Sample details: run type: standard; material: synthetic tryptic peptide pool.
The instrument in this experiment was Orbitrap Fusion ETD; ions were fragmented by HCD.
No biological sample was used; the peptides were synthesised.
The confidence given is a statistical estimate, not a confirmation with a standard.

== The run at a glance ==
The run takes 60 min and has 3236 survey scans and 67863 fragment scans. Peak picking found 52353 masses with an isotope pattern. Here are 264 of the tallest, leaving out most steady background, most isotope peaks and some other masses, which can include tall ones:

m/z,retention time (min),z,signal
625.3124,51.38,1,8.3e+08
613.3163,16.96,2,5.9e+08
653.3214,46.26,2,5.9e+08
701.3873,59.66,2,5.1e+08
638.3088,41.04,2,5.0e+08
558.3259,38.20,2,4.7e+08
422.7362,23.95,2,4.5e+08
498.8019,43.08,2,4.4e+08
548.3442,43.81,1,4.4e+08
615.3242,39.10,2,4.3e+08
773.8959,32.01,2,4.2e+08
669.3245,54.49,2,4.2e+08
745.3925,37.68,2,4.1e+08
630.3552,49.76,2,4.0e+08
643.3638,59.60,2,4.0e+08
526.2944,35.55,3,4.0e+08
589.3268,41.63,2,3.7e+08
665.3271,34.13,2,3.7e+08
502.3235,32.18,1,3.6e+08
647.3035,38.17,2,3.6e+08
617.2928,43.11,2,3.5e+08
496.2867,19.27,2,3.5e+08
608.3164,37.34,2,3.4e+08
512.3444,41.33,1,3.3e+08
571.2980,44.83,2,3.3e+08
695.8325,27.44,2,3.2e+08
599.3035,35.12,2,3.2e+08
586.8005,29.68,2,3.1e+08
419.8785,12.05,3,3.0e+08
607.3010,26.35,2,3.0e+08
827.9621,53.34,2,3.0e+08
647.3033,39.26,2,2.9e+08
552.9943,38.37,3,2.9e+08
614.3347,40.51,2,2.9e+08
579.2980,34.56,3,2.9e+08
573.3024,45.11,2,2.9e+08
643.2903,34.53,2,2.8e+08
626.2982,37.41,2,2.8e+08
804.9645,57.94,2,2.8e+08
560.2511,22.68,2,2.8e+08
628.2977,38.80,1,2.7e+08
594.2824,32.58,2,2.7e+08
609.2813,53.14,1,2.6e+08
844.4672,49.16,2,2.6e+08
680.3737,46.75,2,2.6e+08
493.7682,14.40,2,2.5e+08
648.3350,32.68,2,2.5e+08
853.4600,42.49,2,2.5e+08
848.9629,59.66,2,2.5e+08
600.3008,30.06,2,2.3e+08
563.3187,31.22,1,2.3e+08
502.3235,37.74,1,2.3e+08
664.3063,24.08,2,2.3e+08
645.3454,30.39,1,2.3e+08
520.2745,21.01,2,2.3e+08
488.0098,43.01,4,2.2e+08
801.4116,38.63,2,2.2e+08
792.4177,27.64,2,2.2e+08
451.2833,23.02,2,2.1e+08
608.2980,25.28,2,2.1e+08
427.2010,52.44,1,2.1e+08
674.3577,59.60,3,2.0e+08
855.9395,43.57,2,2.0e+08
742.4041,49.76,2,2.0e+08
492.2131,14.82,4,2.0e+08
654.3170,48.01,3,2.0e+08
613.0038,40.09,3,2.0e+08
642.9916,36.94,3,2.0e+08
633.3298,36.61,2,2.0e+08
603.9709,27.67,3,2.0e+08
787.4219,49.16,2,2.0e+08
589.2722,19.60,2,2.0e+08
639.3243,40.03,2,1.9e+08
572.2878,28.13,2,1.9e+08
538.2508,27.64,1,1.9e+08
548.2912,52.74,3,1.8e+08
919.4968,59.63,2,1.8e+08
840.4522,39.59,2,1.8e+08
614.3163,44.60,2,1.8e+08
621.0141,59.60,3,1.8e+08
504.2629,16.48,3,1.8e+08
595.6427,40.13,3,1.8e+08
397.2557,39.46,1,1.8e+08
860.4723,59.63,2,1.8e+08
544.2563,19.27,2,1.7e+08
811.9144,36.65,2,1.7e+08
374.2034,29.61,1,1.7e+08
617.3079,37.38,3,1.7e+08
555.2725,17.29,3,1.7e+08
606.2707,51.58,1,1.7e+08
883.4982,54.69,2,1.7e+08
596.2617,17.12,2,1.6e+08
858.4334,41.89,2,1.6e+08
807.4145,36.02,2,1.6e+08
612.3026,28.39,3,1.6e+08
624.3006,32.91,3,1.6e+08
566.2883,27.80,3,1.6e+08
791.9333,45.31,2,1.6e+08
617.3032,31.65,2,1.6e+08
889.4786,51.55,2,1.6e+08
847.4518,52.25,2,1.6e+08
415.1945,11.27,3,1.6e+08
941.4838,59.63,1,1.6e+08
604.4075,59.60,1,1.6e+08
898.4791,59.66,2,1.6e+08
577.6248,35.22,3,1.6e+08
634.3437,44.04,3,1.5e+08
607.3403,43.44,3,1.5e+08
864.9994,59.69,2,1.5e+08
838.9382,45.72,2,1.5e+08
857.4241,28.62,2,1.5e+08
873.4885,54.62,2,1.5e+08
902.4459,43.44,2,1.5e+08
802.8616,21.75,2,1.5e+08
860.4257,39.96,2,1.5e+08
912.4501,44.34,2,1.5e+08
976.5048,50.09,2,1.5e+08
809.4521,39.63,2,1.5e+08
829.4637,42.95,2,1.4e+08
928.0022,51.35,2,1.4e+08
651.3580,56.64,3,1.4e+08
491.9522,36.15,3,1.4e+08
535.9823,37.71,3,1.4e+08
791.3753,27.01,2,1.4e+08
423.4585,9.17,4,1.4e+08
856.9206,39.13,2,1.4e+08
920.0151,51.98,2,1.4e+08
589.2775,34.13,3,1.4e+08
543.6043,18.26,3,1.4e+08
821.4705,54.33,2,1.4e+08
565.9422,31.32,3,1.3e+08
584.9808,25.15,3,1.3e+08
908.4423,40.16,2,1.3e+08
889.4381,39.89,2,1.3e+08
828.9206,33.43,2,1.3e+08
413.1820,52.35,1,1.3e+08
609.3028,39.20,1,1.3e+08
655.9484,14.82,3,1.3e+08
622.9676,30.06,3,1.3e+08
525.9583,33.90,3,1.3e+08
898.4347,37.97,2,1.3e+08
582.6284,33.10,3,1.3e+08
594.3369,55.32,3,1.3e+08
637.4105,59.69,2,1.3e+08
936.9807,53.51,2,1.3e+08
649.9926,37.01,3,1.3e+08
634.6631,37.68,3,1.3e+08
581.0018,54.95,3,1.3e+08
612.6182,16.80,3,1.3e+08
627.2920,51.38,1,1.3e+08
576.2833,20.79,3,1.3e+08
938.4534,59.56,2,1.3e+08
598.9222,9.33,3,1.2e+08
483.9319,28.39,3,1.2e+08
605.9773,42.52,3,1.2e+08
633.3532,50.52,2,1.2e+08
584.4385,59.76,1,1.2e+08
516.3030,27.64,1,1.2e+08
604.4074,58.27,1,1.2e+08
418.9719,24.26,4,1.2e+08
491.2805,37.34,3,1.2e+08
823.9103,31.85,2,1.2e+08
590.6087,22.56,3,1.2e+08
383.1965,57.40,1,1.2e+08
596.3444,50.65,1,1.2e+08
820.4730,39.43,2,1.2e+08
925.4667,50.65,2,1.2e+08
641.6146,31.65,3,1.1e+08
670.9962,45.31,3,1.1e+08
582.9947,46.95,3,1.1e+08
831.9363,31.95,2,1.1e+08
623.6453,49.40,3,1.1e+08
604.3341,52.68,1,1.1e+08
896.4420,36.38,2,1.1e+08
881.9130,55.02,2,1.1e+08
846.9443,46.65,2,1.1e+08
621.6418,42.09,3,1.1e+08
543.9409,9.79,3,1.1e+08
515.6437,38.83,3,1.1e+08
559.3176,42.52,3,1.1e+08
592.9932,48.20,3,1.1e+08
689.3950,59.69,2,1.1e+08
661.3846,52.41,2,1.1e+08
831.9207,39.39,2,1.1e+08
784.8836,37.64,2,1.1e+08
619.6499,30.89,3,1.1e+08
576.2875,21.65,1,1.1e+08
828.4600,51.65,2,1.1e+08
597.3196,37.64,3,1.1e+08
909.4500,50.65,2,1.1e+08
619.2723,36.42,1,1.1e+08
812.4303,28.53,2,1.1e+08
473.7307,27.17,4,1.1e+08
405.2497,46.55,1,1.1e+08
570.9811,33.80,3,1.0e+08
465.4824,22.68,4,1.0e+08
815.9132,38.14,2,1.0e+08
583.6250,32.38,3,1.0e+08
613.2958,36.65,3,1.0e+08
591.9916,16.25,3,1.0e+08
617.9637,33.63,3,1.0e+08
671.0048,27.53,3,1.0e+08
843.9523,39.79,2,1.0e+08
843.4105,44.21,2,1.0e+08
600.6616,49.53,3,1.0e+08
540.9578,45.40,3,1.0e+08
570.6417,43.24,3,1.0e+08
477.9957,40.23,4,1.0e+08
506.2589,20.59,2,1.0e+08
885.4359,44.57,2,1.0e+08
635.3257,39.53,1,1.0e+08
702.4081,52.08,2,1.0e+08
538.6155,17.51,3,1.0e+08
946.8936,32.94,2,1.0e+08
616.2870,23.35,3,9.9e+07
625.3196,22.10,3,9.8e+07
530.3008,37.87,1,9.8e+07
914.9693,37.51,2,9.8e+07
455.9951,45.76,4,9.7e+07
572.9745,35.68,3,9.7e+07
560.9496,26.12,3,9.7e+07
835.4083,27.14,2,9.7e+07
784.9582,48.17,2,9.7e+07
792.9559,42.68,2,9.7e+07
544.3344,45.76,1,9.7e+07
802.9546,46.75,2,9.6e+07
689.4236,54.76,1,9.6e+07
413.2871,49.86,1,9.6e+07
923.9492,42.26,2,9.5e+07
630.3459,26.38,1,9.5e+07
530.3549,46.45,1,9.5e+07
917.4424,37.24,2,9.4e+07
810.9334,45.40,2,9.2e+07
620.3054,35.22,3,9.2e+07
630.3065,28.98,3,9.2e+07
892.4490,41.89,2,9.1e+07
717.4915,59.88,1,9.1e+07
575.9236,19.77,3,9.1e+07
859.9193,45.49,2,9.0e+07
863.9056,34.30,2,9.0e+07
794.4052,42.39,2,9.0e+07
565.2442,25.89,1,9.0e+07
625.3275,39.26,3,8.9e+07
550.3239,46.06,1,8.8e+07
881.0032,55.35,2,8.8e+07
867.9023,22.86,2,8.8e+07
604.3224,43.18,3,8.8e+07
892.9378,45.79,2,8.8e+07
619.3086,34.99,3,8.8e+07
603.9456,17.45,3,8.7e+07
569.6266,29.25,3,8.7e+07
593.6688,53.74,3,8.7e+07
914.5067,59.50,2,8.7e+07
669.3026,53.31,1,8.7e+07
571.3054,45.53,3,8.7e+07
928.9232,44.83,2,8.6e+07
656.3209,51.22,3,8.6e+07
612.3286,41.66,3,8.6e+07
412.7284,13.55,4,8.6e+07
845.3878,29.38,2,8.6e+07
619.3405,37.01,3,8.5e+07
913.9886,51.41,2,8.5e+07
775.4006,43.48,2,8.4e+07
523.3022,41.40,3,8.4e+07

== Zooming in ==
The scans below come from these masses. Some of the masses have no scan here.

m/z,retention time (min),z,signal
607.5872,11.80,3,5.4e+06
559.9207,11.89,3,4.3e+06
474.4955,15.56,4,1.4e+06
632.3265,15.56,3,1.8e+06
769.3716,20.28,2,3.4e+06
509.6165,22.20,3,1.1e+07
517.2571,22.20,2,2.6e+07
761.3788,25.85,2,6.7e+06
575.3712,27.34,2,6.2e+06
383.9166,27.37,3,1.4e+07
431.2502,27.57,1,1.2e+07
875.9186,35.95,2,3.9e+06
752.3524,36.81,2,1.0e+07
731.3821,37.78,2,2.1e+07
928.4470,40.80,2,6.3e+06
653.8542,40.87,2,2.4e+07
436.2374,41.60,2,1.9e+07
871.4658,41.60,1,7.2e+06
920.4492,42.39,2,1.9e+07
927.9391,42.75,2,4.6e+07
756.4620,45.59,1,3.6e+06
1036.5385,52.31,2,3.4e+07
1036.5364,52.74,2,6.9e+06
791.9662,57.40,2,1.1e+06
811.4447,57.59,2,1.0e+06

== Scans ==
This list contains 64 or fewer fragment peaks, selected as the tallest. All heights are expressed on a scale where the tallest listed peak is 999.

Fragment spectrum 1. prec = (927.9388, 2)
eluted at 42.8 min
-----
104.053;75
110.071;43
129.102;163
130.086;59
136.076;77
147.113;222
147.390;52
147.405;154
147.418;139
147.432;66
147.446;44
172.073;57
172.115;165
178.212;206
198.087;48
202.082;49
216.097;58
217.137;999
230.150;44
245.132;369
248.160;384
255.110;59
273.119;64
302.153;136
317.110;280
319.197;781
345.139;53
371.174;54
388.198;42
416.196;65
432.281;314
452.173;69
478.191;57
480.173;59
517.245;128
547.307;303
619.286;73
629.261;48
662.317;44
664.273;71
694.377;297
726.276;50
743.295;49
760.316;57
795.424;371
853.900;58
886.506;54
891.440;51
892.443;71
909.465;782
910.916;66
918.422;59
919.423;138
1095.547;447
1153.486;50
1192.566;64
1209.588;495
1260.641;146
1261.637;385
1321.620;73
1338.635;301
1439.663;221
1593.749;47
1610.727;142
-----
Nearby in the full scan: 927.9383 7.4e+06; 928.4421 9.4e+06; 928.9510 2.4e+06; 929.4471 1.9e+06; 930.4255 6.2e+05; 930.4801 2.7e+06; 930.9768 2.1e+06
Best match: MLGNTENWNTFDIATK (confidence 99%)
Annotated peaks: immonium M (104.053); y(1)-H2O (129.102); y(1)-NH3 (130.086); y(1) (147.113); int. GN (172.073); int. NT-H2O (198.087); int. NT (216.097); a(2) (217.137); y(2)-H2O (230.150); b(2) (245.132); y(2) (248.160); int. GNT-H2O (255.110); int. GNT (273.119); b(3) (302.153); y(3) (319.197); int. NTE (345.139); a(4) (388.198); b(4) (416.196); y(4) (432.281); int. NTFD (478.191); b(5) (517.245); y(5) (547.307); b(6)-NH3 (629.261); y(6) (694.377); b(7)-NH3 (743.295); y(7) (795.424); y(15)-NH3++ (853.900); y(8)-NH3 (892.443); y(8) (909.465); parent-NH3++ (919.423); y(9) (1095.547); y(10)-NH3 (1192.566); y(10) (1209.588); y(11) (1338.635); y(14) (1610.727)

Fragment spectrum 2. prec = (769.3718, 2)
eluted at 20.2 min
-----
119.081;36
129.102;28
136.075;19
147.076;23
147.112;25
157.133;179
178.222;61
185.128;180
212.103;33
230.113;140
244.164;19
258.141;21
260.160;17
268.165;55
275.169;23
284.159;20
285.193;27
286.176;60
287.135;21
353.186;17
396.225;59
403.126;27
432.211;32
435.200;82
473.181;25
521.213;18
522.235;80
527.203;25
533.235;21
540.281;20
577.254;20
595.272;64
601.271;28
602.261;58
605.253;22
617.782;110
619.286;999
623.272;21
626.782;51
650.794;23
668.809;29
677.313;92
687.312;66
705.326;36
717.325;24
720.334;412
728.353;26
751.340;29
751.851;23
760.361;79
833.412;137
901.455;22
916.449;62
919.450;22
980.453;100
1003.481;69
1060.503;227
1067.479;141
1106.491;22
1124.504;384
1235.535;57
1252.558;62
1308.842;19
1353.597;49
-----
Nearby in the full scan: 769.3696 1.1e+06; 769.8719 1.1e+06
Best match: ALTQGSM(ox)ITPSC(cam)QK (confidence 99%)
Annotated peaks: y(1)-H2O (129.102); y(1) (147.112); a(2) (157.133); b(2) (185.128); int. TQ-H2O (212.103); int. TQ (230.113); y(2)-NH3 (258.141); b(3)-H2O (268.165); y(2) (275.169); b(3) (286.176); int. TQG (287.135); b(4)-H2O (396.225); y(3) (435.200); int. PSC(cam)Q (473.181); y(4) (522.235); b(6)-H2O (540.281); y(5)-H2O (601.271); y(5)-NH3 (602.261); y(11)-H2O++ (617.782); y(5) (619.286); y(11)++ (626.782); y(12)-NH3++ (668.809); y(12)++ (677.313); b(7)-H2O (687.312); b(7) (705.326); y(6) (720.334); parent-H2O++ (760.361); y(7) (833.412); b(9)-H2O (901.455); y(8)-CH4SO (916.449); b(9) (919.450); y(8) (980.453); y(9)-CH4SO (1003.481); y(10)-CH4SO (1060.503); y(9) (1067.479); y(10)-H2O (1106.491); y(10) (1124.504); y(11)-NH3 (1235.535); y(11) (1252.558); y(12) (1353.597)

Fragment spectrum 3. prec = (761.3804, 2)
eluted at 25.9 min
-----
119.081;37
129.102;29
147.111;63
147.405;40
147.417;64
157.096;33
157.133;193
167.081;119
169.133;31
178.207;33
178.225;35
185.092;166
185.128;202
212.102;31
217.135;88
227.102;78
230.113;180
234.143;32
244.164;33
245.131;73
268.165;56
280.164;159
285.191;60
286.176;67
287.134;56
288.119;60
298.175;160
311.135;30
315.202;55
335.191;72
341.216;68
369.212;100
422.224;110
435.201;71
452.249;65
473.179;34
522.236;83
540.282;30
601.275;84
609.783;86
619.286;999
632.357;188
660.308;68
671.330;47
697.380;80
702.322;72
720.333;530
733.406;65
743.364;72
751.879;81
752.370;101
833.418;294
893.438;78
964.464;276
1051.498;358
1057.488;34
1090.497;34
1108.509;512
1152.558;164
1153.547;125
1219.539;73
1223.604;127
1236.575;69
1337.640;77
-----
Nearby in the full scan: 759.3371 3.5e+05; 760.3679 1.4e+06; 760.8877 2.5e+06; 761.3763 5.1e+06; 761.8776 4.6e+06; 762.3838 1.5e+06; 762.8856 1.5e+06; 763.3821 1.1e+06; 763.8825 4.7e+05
Compared with scan 2, this peptide measures about 15.98 Da lighter. Recurring here: scan 2's b(2), b(3), y(1), y(3), y(4), y(5), y(6) and y(7). Moved by the same mass: that scan's y(8) to 964.464, y(9) to 1051.498, y(10) to 1108.509, y(11) to 1236.575.
Best match: ALTQGSMITPSC(cam)QK (confidence 90%)
Annotated peaks: y(1)-H2O (129.102); y(1) (147.111); int. PS-CO (157.096); a(2) (157.133); int. PS-H2O (167.081); int. PS (185.092); b(2) (185.128); int. TQ-H2O (212.102); int. MI-CO (217.135); int. TQ (230.113); int. MI (245.131); b(3)-H2O (268.165); b(3) (286.176); int. TQG (287.134); y(3) (435.201); int. PSC(cam)Q (473.179); y(4) (522.236); b(6)-H2O (540.282); y(5)-H2O (601.275); y(11)-H2O++ (609.783); y(5) (619.286); y(12)-H2O++ (660.308); y(6)-H2O (702.322); y(6) (720.333); parent-H2O++ (752.370); y(7) (833.418); y(8) (964.464); y(9) (1051.498); y(10)-H2O (1090.497); y(10) (1108.509); y(11)-NH3 (1219.539); y(11) (1236.575)

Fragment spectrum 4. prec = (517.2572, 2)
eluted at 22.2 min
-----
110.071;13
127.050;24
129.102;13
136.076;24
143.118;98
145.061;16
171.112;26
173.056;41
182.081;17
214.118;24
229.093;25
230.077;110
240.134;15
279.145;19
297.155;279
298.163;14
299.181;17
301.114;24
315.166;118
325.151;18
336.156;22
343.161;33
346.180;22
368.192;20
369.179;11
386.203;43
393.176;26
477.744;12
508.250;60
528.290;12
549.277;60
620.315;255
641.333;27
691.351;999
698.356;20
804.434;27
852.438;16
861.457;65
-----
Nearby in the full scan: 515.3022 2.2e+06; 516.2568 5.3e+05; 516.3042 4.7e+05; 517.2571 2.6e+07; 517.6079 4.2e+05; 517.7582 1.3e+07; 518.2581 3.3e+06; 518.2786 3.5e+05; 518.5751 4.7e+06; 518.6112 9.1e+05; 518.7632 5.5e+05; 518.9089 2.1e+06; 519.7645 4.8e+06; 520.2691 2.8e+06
Best match: GDGIAARGPGY (confidence 99%)
Annotated peaks: immonium Y (136.076); int. GI-CO (143.118); a(2) (145.061); int. GI (171.112); b(2) (173.056); y(1) (182.081); b(3) (230.077); int. AAR (299.181); a(4) (315.166); b(4)-H2O (325.151); y(3) (336.156); b(4) (343.161); y(7)++ (346.180); y(4) (393.176); parent-H2O++ (508.250); y(5) (549.277); y(6) (620.315); b(7) (641.333); y(7) (691.351); b(8) (698.356); y(8) (804.434); b(10) (852.438); y(9) (861.457)

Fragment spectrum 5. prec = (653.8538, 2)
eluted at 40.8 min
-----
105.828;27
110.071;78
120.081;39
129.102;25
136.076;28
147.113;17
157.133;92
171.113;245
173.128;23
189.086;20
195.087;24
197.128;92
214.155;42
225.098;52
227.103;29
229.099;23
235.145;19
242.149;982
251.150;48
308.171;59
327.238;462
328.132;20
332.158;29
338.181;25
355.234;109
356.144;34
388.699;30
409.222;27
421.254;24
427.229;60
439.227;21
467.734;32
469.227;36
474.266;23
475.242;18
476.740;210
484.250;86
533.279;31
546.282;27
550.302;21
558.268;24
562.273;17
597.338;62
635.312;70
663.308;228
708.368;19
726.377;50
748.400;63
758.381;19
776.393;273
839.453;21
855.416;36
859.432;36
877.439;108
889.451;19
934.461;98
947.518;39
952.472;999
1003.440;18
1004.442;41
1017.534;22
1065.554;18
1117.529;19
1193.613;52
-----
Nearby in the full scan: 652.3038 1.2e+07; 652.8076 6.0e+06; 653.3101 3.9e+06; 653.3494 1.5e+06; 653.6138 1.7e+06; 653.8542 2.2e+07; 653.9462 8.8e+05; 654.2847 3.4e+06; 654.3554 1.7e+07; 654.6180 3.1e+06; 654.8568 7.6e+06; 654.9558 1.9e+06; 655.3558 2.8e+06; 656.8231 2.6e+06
Best match: IGAIPEEIGHLTG (confidence 99%)
Annotated peaks: immonium H (110.071); b(2) (171.113); int. GH (195.087); a(3) (214.155); int. PE (227.103); b(3) (242.149); int. HL (251.150); int. IGH (308.171); a(4) (327.238); b(4) (355.234); int. PEE (356.144); y(4)-H2O (409.222); int. IGHL (421.254); y(4) (427.229); y(9)-H2O++ (467.734); int. IPEE (469.227); y(9)++ (476.740); y(5) (484.250); y(10)++ (533.279); y(6) (597.338); int. PEEIGH (663.308); y(7)-H2O (708.368); y(7) (726.377); y(8) (855.416); y(9)-H2O (934.461); y(9) (952.472); b(10) (1017.534); y(10) (1065.554); y(12) (1193.613)

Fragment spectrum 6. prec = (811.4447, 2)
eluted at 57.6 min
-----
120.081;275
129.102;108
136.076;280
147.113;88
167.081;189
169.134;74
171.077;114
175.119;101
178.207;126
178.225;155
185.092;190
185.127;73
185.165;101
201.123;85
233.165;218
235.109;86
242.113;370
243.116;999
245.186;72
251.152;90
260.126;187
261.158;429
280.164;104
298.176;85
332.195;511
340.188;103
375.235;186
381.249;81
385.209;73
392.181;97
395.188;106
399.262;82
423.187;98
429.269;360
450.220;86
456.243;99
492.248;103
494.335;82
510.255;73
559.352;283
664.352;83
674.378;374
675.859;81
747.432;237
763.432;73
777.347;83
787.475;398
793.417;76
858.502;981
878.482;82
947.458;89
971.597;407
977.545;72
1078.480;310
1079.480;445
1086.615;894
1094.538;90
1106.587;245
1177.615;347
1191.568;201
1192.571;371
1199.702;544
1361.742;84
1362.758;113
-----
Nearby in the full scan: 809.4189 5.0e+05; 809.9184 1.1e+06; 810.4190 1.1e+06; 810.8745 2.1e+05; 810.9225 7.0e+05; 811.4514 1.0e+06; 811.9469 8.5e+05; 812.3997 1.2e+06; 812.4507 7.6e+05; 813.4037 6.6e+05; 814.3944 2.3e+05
Best match: STAYLDIALDALSIR (confidence 99%)
Annotated peaks: immonium Y (136.076); b(2)-H2O (171.077); y(1) (175.119); b(3)-H2O (242.113); b(3) (260.126); y(3) (375.235); int. YLD (392.181); a(4) (395.188); b(4) (423.187); y(5) (559.352); y(6) (674.378); y(7) (787.475); y(8) (858.502); y(9) (971.597); y(10) (1086.615); y(11) (1199.702); y(12) (1362.758)

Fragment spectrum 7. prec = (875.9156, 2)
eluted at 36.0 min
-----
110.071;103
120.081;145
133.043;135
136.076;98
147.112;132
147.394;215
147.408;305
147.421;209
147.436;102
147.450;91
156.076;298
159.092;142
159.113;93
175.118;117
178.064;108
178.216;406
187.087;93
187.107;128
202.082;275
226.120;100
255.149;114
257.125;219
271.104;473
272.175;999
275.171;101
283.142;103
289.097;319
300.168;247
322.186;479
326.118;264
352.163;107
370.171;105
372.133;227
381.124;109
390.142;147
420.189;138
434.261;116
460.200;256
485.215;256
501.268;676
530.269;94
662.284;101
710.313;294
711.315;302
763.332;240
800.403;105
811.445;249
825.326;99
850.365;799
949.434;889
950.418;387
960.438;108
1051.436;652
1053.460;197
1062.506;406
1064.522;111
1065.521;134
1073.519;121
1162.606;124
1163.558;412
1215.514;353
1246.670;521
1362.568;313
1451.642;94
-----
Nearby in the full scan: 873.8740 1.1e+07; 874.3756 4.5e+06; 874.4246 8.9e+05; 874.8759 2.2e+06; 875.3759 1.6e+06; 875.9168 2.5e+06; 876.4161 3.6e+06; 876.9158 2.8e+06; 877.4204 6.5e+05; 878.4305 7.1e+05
Best match: WIC(cam)QTIVSTNQYTH (confidence 99%)
Annotated peaks: immonium H (110.071); immonium C(cam) (133.043); immonium Y (136.076); y(1) (156.076); immonium W (159.092); y(2) (257.125); a(2) (272.175); b(2) (300.168); int. C(cam)QT-H2O (372.133); int. C(cam)QT (390.142); y(3) (420.189); b(3) (460.200); y(5) (662.284); y(6) (763.332); y(7) (850.365); y(8) (949.434); y(9) (1062.506); y(10) (1163.558); y(12) (1451.642)

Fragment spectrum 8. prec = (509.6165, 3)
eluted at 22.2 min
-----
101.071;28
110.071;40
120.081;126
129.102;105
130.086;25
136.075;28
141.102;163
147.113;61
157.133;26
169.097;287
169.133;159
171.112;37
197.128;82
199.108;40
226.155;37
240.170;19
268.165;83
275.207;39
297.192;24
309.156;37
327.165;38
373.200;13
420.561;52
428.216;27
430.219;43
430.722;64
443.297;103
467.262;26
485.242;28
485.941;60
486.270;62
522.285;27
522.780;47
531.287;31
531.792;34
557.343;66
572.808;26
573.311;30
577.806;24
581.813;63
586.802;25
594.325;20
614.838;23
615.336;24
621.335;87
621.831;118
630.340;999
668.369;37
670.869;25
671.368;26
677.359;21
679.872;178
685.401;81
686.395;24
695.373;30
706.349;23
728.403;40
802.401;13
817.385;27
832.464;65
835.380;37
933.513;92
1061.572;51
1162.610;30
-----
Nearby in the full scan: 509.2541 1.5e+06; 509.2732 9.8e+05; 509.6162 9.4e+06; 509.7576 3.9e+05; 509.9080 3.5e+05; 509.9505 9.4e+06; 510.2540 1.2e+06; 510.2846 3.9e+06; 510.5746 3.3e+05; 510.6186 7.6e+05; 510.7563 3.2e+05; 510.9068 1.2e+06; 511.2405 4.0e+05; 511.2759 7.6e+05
Best match: APVPTQTFQNPAKK (confidence 99%)
Annotated peaks: immonium Q (101.071); immonium F (120.081); y(1)-H2O (129.102); y(1)-NH3 (130.086); a(2) (141.102); y(1) (147.113); b(2) (169.097); int. PV-CO (169.133); int. PT-CO (171.112); int. PV (197.128); int. PT (199.108); a(3) (240.170); b(3) (268.165); y(2) (275.207); int. PAK (297.192); int. PTQ-H2O (309.156); int. PTQ (327.165); y(11)+++ (420.561); int. PTQT (428.216); y(4) (443.297); y(8)++ (467.262); y(13)+++ (485.941); y(13)+++ isotope (486.270); y(9)-H2O++ (522.285); y(9)-NH3++ (522.780); y(9)++ (531.287); y(9)++ isotope (531.792); y(5) (557.343); y(10)-H2O++ (572.808); y(10)-H2O++ isotope (573.311); y(10)++ (581.813); b(6) (594.325); y(11)-H2O++ (621.335); y(11)-NH3++ (621.831); y(11)++ (630.340); y(6)-NH3 (668.369); y(12)-H2O++ (670.869); y(12)-NH3++ (671.368); b(7)-H2O (677.359); y(12)++ (679.872); y(6) (685.401); y(6) isotope (686.395); b(7) (695.373); y(13)++ (728.403); y(7) (832.464); y(8) (933.513); y(9) (1061.572); y(10) (1162.610)

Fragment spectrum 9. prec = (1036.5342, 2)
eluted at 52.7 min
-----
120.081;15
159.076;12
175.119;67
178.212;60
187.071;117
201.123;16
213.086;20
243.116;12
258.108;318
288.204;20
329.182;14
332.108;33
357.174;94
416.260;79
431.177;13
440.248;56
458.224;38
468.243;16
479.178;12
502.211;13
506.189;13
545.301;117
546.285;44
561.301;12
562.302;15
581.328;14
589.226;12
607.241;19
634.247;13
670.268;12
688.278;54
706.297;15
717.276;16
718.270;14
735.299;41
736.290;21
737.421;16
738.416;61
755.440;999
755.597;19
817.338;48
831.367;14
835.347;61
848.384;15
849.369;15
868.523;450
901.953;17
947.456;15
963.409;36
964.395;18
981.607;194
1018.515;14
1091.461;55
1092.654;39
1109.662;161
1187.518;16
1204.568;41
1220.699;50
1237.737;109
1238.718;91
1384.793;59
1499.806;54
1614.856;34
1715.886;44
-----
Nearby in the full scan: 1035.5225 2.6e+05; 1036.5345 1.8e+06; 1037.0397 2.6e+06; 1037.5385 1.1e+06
Best match: DAAVTDDFQQILPIEQLR (confidence 99%)
Annotated peaks: immonium F (120.081); a(2) (159.076); y(1) (175.119); b(2) (187.071); int. VT (201.123); b(3) (258.108); y(2) (288.204); a(4) (329.182); int. TDD (332.108); b(4) (357.174); y(3) (416.260); int. VTDD (431.177); b(5) (458.224); int. PIEQ (468.243); int. TDDF (479.178); int. DDFQ (506.189); y(4) (545.301); int. PIEQL (581.328); b(7)-H2O (670.268); b(7) (688.278); y(6)-H2O (737.421); y(6)-NH3 (738.416); y(6) (755.440); b(8)-H2O (817.338); b(8) (835.347); y(7) (868.523); b(9) (963.409); y(8) (981.607); b(10) (1091.461); y(9)-NH3 (1092.654); y(9) (1109.662); b(11)-NH3 (1187.518); y(10)-NH3 (1220.699); y(10) (1237.737); y(11) (1384.793); y(12) (1499.806); y(13) (1614.856); y(14) (1715.886)

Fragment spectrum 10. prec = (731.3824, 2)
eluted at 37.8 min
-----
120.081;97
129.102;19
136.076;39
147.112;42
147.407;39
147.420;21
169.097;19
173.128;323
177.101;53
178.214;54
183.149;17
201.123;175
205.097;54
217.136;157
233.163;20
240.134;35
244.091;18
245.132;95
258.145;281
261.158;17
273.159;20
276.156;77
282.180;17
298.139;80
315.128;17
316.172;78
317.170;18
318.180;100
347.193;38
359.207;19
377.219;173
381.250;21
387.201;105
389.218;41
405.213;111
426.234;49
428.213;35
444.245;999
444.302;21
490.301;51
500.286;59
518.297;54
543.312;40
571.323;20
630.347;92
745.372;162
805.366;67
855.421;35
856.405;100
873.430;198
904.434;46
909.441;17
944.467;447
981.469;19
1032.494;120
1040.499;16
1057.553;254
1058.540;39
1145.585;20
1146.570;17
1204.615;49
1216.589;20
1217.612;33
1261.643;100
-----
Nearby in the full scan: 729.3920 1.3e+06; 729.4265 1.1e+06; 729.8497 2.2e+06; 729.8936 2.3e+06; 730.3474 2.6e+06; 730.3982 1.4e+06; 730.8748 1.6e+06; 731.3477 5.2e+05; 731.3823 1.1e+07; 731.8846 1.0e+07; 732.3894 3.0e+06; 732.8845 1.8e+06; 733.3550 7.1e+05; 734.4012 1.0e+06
Best match: SLGFLAQDSVPAEK (confidence 99%)
Annotated peaks: immonium F (120.081); y(1)-H2O (129.102); y(1) (147.112); int. PA (169.097); a(2) (173.128); int. GF-CO (177.101); b(2) (201.123); int. GF (205.097); int. FL-CO (233.163); b(3)-H2O (240.134); int. QD (244.091); b(3) (258.145); int. FL (261.158); y(2) (276.156); int. PAE (298.139); int. AQD (315.128); int. LGF (318.180); y(3) (347.193); a(4) (377.219); b(4)-H2O (387.201); int. GFLA (389.218); b(4) (405.213); y(4)-H2O (426.234); y(8)-H2O++ (428.213); y(4) (444.245); a(5) (490.301); b(5)-H2O (500.286); b(5) (518.297); y(5) (543.312); b(6)-H2O (571.323); y(6) (630.347); y(7) (745.372); y(8)-H2O (855.421); y(8)-NH3 (856.405); y(8) (873.430); y(9) (944.467); y(10) (1057.553); y(10) isotope (1058.540); y(11) (1204.615); y(12) (1261.643)

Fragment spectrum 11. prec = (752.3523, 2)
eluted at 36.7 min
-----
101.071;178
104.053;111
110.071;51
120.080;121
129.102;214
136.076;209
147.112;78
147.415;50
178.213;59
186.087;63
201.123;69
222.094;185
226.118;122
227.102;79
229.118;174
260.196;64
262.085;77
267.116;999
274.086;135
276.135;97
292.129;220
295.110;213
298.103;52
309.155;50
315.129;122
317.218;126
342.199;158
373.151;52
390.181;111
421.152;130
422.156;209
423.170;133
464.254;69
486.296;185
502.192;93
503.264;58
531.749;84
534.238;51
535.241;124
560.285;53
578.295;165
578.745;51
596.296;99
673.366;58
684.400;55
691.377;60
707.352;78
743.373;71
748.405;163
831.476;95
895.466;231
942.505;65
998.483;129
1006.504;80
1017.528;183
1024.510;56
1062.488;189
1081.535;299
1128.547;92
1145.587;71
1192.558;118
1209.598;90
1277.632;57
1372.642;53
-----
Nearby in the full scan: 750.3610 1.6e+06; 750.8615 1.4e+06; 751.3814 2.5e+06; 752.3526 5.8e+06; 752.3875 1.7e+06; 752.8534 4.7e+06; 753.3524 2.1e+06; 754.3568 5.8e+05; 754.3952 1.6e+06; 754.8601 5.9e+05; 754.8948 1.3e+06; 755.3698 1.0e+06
Best match: MYQGEFGLNM(ox)KLG (confidence 99%)
Annotated peaks: immonium Q (101.071); immonium M (104.053); immonium F (120.080); immonium Y (136.076); int. QG (186.087); int. NM(ox) (262.085); a(2) (267.116); int. M(ox)K (276.135); int. YQ (292.129); b(2) (295.110); int. QGE (315.129); y(3) (317.218); int. NM(ox)K (390.181); b(3) (423.170); y(4) (464.254); int. LNM(ox)K (503.264); y(5) (578.295); y(11)-H2O++ (596.296); y(7)-CH4SO (684.400); y(6) (691.377); y(7) (748.405); y(8)-CH4SO (831.476); y(8) (895.466); y(9)-H2O (1006.504); y(10)-CH4SO (1017.528); y(9) (1024.510); y(10) (1081.535); y(11)-CH4SO (1145.587); y(11)-NH3 (1192.558); y(11) (1209.598); y(12) (1372.642)

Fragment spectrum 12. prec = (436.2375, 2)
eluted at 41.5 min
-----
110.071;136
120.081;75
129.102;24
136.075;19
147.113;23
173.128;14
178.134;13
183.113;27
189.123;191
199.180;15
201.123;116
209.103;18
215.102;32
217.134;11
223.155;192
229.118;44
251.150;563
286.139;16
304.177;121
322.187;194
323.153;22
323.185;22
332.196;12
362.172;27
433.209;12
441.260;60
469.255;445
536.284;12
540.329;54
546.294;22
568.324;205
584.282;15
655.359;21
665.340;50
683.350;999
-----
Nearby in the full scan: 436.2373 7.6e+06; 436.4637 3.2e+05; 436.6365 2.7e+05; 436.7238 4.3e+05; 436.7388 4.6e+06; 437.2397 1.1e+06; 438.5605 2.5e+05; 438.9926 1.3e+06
Best match: HLAFVDLG (confidence 99%)
Annotated peaks: immonium H (110.071); immonium F (120.081); y(2) (189.123); int. DL-CO (201.123); int. VD (215.102); a(2) (223.155); int. DL (229.118); b(2) (251.150); y(3)-H2O (286.139); b(3)-H2O (304.177); b(3) (322.187); b(3) isotope (323.185); int. LAF (332.196); int. FVD (362.172); int. AFVD (433.209); a(4) (441.260); b(4) (469.255); a(5) (540.329); b(5) (568.324); a(6) (655.359); b(6)-H2O (665.340); b(6) (683.350)

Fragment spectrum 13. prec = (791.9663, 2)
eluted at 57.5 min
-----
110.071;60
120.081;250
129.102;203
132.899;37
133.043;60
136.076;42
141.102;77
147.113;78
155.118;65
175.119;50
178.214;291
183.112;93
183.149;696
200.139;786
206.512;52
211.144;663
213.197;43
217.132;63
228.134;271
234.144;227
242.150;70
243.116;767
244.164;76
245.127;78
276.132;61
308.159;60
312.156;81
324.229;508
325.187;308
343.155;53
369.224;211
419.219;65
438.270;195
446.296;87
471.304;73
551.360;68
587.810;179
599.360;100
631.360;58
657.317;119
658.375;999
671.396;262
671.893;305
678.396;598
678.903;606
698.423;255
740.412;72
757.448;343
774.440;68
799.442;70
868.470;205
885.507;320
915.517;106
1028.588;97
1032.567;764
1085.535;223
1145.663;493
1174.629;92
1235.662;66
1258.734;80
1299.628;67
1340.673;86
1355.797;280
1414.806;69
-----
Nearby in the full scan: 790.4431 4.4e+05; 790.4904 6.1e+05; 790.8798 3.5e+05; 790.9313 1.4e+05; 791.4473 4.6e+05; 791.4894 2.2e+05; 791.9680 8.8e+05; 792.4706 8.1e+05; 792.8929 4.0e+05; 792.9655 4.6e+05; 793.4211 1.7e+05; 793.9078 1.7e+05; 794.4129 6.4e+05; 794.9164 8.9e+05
Best match: NLPILFQVPDVLSK (confidence 99%)
Annotated peaks: immonium F (120.081); y(1)-H2O (129.102); y(1) (147.113); int. LP-CO (183.149); a(2) (200.139); int. LP (211.144); b(2) (228.134); y(2) (234.144); int. FQ (276.132); b(3)-NH3 (308.159); int. VPD (312.156); int. LPI (324.229); b(3) (325.187); b(4) (438.270); y(4) (446.296); b(5) (551.360); int. PILFQ (599.360); y(6) (658.375); y(12)++ (678.396); y(12)++ isotope (678.903); b(6) (698.423); y(7)-NH3 (740.412); y(7) (757.448); y(8)-NH3 (868.470); y(8) (885.507); y(9) (1032.567); y(10) (1145.663); y(11) (1258.734); y(12) (1355.797)

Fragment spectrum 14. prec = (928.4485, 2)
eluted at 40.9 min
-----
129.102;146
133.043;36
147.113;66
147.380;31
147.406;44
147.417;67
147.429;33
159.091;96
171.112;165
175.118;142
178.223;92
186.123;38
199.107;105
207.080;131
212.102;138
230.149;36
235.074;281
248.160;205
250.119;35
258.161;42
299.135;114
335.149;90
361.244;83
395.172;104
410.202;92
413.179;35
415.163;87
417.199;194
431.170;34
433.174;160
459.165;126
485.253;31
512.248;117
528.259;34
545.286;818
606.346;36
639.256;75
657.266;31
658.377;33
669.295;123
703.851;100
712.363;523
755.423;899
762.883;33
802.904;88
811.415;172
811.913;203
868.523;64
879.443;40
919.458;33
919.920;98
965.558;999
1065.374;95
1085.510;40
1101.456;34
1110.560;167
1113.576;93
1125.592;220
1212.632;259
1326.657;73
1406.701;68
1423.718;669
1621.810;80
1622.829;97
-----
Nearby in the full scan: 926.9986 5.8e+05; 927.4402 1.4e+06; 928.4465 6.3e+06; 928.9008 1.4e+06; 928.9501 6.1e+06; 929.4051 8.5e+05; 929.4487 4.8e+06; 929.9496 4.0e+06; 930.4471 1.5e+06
Best match: M(ox)SPTPNSC(cam)PLPLPLC(cam)R (confidence 99%)
Annotated peaks: immonium C(cam) (133.043); int. PT-CO (171.112); y(1) (175.118); int. PT (199.107); a(2) (207.080); int. PN (212.102); b(2) (235.074); int. PNS (299.135); y(2) (335.149); int. PTPN (410.202); b(4)-H2O (415.163); b(4) (433.174); int. PNSC(cam) (459.165); y(4)-NH3 (528.259); y(4) (545.286); int. PTPNSC(cam) (657.266); y(5) (658.377); int. PNSC(cam)PL (669.295); y(12)-NH3++ (703.851); y(12)++ (712.363); y(6) (755.423); y(13)++ (762.883); y(14)-NH3++ (802.904); y(14)++ (811.415); y(14)++ isotope (811.913); parent-NH3++ (919.920); y(8) (965.558); b(10) (1101.456); y(9) (1125.592); y(10) (1212.632); y(11) (1326.657); y(12)-NH3 (1406.701); y(12) (1423.718); y(14) (1621.810); y(14) isotope (1622.829)

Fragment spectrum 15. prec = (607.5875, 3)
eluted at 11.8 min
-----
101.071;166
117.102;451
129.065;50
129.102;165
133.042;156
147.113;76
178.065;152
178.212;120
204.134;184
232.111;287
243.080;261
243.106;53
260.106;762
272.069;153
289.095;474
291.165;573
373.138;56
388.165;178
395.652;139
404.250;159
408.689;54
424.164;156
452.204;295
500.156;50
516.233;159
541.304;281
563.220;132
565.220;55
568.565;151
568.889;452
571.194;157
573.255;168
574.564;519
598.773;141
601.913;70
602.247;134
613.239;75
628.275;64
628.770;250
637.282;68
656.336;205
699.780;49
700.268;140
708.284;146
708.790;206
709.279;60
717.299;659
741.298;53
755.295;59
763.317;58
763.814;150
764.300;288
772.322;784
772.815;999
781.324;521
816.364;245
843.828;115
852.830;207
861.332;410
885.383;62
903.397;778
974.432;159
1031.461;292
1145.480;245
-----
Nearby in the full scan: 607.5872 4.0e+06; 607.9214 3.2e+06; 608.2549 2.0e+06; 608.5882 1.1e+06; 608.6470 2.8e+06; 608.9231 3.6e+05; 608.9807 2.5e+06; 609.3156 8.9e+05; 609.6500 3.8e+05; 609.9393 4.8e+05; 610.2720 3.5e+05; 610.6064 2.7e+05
Best match: VC(cam)QC(cam)QNGASC(cam)DHISGK (confidence 99%)
Annotated peaks: immonium Q (101.071); int. GA (129.065); y(1)-H2O (129.102); immonium C(cam) (133.042); y(1) (147.113); y(2) (204.134); a(2) (232.111); int. QN (243.106); b(2) (260.106); int. C(cam)Q (289.095); y(3) (291.165); b(3) (388.165); y(4) (404.250); y(7)++ (408.689); y(8)++ (452.204); int. SC(cam)DH (500.156); y(10)++ (516.233); y(5) (541.304); y(11)++ (573.255); y(15)+++ (574.564); parent-NH3+++ (601.913); parent-NH3+++ isotope (602.247); y(12)-H2O++ (628.275); y(12)-NH3++ (628.770); y(12)++ (637.282); y(6) (656.336); y(13)-H2O++ (708.284); y(13)-NH3++ (708.790); y(13)++ (717.299); y(14)-H2O++ (772.322); y(14)-NH3++ (772.815); y(14)++ (781.324); y(7) (816.364); y(15)-NH3++ (852.830); y(15)++ (861.332); y(8)-H2O (885.383); y(8) (903.397); y(9) (974.432); y(10) (1031.461)

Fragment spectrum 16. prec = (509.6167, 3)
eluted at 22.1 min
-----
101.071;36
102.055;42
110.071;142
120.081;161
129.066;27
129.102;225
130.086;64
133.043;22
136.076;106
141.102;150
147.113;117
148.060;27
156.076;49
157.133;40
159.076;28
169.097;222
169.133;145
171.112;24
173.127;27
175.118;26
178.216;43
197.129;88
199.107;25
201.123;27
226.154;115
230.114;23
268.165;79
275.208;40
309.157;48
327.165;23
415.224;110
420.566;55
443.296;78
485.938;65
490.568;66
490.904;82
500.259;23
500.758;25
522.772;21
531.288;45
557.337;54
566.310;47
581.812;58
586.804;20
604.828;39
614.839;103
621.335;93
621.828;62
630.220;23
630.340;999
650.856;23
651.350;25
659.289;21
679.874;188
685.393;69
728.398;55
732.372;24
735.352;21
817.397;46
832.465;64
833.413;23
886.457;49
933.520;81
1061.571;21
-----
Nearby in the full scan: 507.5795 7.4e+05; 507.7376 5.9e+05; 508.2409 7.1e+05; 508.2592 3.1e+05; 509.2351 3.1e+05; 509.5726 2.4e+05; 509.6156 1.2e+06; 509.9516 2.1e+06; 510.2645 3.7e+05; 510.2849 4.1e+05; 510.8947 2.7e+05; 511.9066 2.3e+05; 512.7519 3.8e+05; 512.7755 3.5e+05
The same precursor as scan 8 and at about the same time. The peaks in common include that scan's y(9), y(9)++, y(10)++, y(11)++, y(11)+++, y(12)++, y(13)++ and y(13)+++.
Best match: APVPTQTFQNPAKK (confidence 99%)
Annotated peaks: immonium Q (101.071); immonium F (120.081); y(1)-H2O (129.102); y(1)-NH3 (130.086); a(2) (141.102); y(1) (147.113); b(2) (169.097); int. PV-CO (169.133); int. PT-CO (171.112); int. PV (197.129); int. PT (199.107); int. TQ (230.114); b(3) (268.165); y(2) (275.208); int. PTQ-H2O (309.157); int. PTQ (327.165); y(11)+++ (420.566); y(4) (443.296); y(13)+++ (485.938); y(9)-NH3++ (522.772); y(9)++ (531.288); y(5) (557.337); y(10)++ (581.812); y(11)-H2O++ (621.335); y(11)-NH3++ (621.828); y(11)++ (630.340); y(12)++ (679.874); y(6) (685.393); y(13)++ (728.398); y(7) (832.465); y(8) (933.520); y(9) (1061.571)

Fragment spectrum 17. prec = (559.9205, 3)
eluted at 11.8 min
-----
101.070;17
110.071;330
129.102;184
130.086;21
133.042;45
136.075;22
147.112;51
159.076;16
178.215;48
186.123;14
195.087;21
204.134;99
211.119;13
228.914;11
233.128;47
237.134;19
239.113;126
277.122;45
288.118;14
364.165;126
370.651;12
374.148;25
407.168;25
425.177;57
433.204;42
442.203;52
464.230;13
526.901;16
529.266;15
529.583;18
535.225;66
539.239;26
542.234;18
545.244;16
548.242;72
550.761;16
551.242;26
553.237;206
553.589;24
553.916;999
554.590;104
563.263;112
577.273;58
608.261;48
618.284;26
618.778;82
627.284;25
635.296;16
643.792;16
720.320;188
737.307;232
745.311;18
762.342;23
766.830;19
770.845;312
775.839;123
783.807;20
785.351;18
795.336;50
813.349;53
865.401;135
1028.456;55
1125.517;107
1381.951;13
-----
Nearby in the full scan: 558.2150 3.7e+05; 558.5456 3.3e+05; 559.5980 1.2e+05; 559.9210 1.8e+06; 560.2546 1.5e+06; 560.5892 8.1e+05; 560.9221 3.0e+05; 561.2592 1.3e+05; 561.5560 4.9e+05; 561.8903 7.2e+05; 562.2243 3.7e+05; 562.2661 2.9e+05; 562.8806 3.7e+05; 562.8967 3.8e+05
Best match: HTGEQPYKC(cam)NVC(cam)GK (confidence 99%)
Annotated peaks: immonium Q (101.070); immonium H (110.071); y(1)-H2O (129.102); y(1)-NH3 (130.086); immonium C(cam) (133.042); immonium Y (136.075); y(1) (147.112); int. TG (159.076); y(2)-H2O (186.123); y(2) (204.134); a(2) (211.119); b(2) (239.113); b(5)++ (277.122); int. TGE (288.118); y(3) (364.165); int. C(cam)NV (374.148); b(4) (425.177); y(7)++ (433.204); b(5)-H2O (535.225); b(9)-H2O++ (542.234); b(9)++ (551.242); b(5) (553.237); parent-H2O+++ (553.916); y(9)++ (563.263); y(5) (577.273); b(10)++ (608.261); y(10)-NH3++ (618.778); y(10)++ (627.284); y(12)++ (720.320); y(6) (737.307); y(13)-NH3++ (762.342); y(13)++ (770.845); a(7) (785.351); b(7)-H2O (795.336); b(7) (813.349); y(7) (865.401); y(8) (1028.456); y(9) (1125.517)

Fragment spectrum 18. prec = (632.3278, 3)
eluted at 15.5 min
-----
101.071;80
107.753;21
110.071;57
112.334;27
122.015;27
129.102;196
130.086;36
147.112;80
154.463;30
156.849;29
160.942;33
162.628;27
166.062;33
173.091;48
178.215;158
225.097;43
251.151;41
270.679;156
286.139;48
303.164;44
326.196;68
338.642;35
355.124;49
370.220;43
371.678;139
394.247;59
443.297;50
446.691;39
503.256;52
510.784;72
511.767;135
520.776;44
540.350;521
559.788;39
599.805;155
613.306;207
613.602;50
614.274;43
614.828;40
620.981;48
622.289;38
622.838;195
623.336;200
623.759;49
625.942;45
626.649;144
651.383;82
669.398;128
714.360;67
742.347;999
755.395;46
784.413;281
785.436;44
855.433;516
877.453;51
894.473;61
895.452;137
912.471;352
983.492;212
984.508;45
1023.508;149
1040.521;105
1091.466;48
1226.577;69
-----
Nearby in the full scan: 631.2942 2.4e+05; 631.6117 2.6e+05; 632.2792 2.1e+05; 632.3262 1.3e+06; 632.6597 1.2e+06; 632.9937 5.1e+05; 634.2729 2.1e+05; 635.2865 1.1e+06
Best match: RVNENELQQDEPPAKK (confidence 99%)
Annotated peaks: immonium Q (101.071); y(1)-H2O (129.102); y(1)-NH3 (130.086); y(1) (147.112); y(5)++ (270.679); y(6)-H2O++ (326.196); b(3) (370.220); b(6)++ (371.678); int. PPAK (394.247); y(4) (443.297); y(9)-H2O++ (511.767); y(9)++ (520.776); y(5) (540.350); b(5) (613.306); parent-NH3+++ (626.649); y(6)-H2O (651.383); y(6) (669.398); a(6) (714.360); b(6) (742.347); y(7) (784.413); b(7) (855.433); y(8)-H2O (894.473); y(8)-NH3 (895.452); y(8) (912.471); b(8) (983.492); b(8) isotope (984.508); y(9)-NH3 (1023.508); b(10) (1226.577)

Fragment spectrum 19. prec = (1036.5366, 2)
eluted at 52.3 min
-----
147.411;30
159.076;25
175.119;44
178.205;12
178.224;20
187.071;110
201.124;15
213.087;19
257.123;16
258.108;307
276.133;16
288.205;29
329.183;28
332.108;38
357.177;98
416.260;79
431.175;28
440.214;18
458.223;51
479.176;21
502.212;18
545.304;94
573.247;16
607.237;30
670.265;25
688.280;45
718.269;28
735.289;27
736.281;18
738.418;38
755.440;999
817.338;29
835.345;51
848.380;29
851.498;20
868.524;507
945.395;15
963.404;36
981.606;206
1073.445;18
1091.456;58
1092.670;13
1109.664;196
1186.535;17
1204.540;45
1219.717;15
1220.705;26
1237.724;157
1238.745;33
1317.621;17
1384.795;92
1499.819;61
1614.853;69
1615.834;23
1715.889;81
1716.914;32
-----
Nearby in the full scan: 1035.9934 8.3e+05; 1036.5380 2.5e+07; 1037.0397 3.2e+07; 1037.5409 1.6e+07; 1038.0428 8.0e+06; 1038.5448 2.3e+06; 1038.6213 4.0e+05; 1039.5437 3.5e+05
Same precursor as scan 9 and at about the same time. The peaks in common include scan 9's y(7), y(8), y(9), y(10), y(11), y(12), y(13) and y(14).
Best match: DAAVTDDFQQILPIEQLR (confidence 99%)
Annotated peaks: a(2) (159.076); y(1) (175.119); b(2) (187.071); int. VT (201.124); int. QQ (257.123); b(3) (258.108); int. FQ (276.133); y(2) (288.205); a(4) (329.183); int. TDD (332.108); b(4) (357.177); y(3) (416.260); int. VTDD (431.175); b(5)-H2O (440.214); b(5) (458.223); int. TDDF (479.176); y(4) (545.304); b(6) (573.247); b(7)-H2O (670.265); b(7) (688.280); y(6)-NH3 (738.418); y(6) (755.440); b(8)-H2O (817.338); b(8) (835.345); y(7)-NH3 (851.498); y(7) (868.524); b(9)-H2O (945.395); b(9) (963.404); y(8) (981.606); b(10)-H2O (1073.445); b(10) (1091.456); y(9) (1109.664); b(11)-H2O (1186.535); b(11) (1204.540); y(10)-H2O (1219.717); y(10)-NH3 (1220.705); y(10) (1237.724); y(10) isotope (1238.745); b(12) (1317.621); y(11) (1384.795); y(12) (1499.819); y(13) (1614.853); y(13) isotope (1615.834); y(14) (1715.889); y(14) isotope (1716.914)

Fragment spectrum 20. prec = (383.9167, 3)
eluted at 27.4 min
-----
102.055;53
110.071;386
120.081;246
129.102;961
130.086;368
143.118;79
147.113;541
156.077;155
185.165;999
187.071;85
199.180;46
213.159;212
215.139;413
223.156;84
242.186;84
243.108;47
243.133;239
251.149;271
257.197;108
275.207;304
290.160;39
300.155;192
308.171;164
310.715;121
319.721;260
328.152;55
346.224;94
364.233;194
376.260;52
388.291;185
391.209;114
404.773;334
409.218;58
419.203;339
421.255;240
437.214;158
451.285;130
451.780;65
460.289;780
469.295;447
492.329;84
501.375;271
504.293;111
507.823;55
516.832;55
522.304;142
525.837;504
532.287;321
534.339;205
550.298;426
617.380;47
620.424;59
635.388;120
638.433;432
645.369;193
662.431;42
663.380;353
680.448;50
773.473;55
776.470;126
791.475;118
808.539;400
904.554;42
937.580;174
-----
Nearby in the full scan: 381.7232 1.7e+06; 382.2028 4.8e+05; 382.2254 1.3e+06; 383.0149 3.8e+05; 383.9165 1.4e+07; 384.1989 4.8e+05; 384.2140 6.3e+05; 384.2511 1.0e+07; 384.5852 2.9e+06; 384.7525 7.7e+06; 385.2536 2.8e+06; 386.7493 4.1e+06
Best match: VLEGIHLIKK (confidence 99%)
Annotated peaks: immonium E (102.055); immonium H (110.071); y(1)-H2O (129.102); y(1)-NH3 (130.086); y(1) (147.113); a(2) (185.165); int. EG (187.071); b(2) (213.159); int. LE-CO (215.139); int. IH-CO (223.156); int. IK (242.186); int. LE (243.133); int. IH (251.149); y(2)-H2O (257.197); y(2) (275.207); int. LEG (300.155); int. GIH (308.171); y(5)++ (319.721); int. IHL (364.233); y(6)++ (376.260); y(3) (388.291); y(7)++ (404.773); int. GIHL (421.255); int. EGIH (437.214); y(8)-H2O++ (460.289); y(8)++ (469.295); int. HLIK (492.329); y(4) (501.375); y(9)-H2O++ (516.832); y(9)++ (525.837); y(5) (638.433); y(7) (808.539); y(8) (937.580)

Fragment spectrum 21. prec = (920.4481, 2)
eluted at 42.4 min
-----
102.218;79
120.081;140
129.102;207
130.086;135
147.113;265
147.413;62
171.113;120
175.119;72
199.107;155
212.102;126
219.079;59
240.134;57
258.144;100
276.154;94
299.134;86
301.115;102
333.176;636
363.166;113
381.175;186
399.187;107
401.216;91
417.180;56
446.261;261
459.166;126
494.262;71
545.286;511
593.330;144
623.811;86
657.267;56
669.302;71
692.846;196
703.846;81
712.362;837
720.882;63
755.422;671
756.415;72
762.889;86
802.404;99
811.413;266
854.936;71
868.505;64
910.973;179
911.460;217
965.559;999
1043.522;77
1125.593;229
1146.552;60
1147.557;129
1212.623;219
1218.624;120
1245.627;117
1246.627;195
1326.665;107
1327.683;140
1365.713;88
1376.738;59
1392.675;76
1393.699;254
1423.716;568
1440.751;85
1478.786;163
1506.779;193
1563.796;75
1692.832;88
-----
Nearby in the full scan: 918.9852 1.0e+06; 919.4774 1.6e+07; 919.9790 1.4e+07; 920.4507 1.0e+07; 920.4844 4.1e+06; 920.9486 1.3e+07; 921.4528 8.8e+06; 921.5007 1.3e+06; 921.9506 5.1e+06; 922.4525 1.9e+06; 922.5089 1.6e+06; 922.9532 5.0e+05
Relative to scan 14, the neutral mass is about 16.00 Da lighter. Shared peaks include that scan's y(8), y(9), y(10), y(11), y(12), y(12)++, y(13)++ and y(14)++. Shifted by that mass: that scan's b(2) to 219.079, b(4) to 417.180.
Best match: MSPTPNSC(cam)PLPLPLC(cam)R (confidence 99%)
Annotated peaks: int. PT-CO (171.113); y(1) (175.119); int. PT (199.107); int. PN (212.102); b(2) (219.079); int. PNS (299.134); b(4) (417.180); int. PNSC(cam) (459.166); y(4) (545.286); int. PTPNSC(cam) (657.267); int. PNSC(cam)PL (669.302); y(12)-NH3++ (703.846); y(12)++ (712.362); y(6) (755.422); y(6) isotope (756.415); y(13)++ (762.889); y(14)-H2O++ (802.404); y(14)++ (811.413); y(15)++ (854.936); y(7) (868.505); y(8) (965.559); y(9) (1125.593); y(10) (1212.623); y(11) (1326.665); y(11) isotope (1327.683); b(13) (1392.675); y(12) (1423.716)

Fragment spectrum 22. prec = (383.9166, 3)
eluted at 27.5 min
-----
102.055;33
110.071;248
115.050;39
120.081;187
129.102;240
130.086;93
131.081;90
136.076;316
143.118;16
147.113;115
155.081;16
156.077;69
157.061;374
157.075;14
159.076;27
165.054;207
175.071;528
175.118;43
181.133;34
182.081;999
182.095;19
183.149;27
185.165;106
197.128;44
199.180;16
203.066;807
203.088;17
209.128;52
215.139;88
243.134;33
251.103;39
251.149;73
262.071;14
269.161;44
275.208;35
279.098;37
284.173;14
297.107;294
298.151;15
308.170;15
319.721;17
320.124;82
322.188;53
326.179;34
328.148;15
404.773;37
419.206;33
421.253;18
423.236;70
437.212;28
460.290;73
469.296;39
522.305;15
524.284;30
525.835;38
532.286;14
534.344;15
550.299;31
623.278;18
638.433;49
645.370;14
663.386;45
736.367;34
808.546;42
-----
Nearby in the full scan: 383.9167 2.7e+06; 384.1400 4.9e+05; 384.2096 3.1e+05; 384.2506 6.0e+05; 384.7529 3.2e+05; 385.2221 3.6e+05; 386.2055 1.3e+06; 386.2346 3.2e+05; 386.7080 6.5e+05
The same precursor as scan 20 and at about the same time. The peaks in common include scan 20's y(1), y(2), y(5), y(5)++, y(7), y(7)++, y(8)++ and y(9)++.
Best match: VLEGIHLIKK (confidence 90%)
Annotated peaks: immonium E (102.055); immonium H (110.071); y(1)-H2O (129.102); y(1)-NH3 (130.086); y(1) (147.113); a(2) (185.165); y(2) (275.208); y(5)++ (319.721); y(7)++ (404.773); y(8)-H2O++ (460.290); y(8)++ (469.296); y(9)++ (525.835); y(5) (638.433); y(7) (808.546)

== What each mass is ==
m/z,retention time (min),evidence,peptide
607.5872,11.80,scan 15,VC(cam)QC(cam)QNGASC(cam)DHISGK
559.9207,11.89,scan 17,HTGEQPYKC(cam)NVC(cam)GK
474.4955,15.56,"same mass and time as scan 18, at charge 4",RVNENELQQDEPPAKK
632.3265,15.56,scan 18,RVNENELQQDEPPAKK
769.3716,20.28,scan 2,ALTQGSM(ox)ITPSC(cam)QK
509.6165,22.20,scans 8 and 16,APVPTQTFQNPAKK
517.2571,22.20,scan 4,GDGIAARGPGY
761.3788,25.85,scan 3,ALTQGSMITPSC(cam)QK
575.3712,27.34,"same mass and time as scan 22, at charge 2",VLEGIHLIKK
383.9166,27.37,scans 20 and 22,VLEGIHLIKK
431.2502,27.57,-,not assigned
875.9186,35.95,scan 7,WIC(cam)QTIVSTNQYTH
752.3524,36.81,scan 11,MYQGEFGLNM(ox)KLG
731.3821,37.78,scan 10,SLGFLAQDSVPAEK
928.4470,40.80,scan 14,M(ox)SPTPNSC(cam)PLPLPLC(cam)R
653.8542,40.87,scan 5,IGAIPEEIGHLTG
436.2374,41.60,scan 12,HLAFVDLG
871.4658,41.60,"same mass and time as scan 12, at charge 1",HLAFVDLG
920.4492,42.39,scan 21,MSPTPNSC(cam)PLPLPLC(cam)R
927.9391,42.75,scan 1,MLGNTENWNTFDIATK
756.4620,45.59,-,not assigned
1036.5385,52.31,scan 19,DAAVTDDFQQILPIEQLR
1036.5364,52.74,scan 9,DAAVTDDFQQILPIEQLR
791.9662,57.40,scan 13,NLPILFQVPDVLSK
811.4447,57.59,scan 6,STAYLDIALDALSIR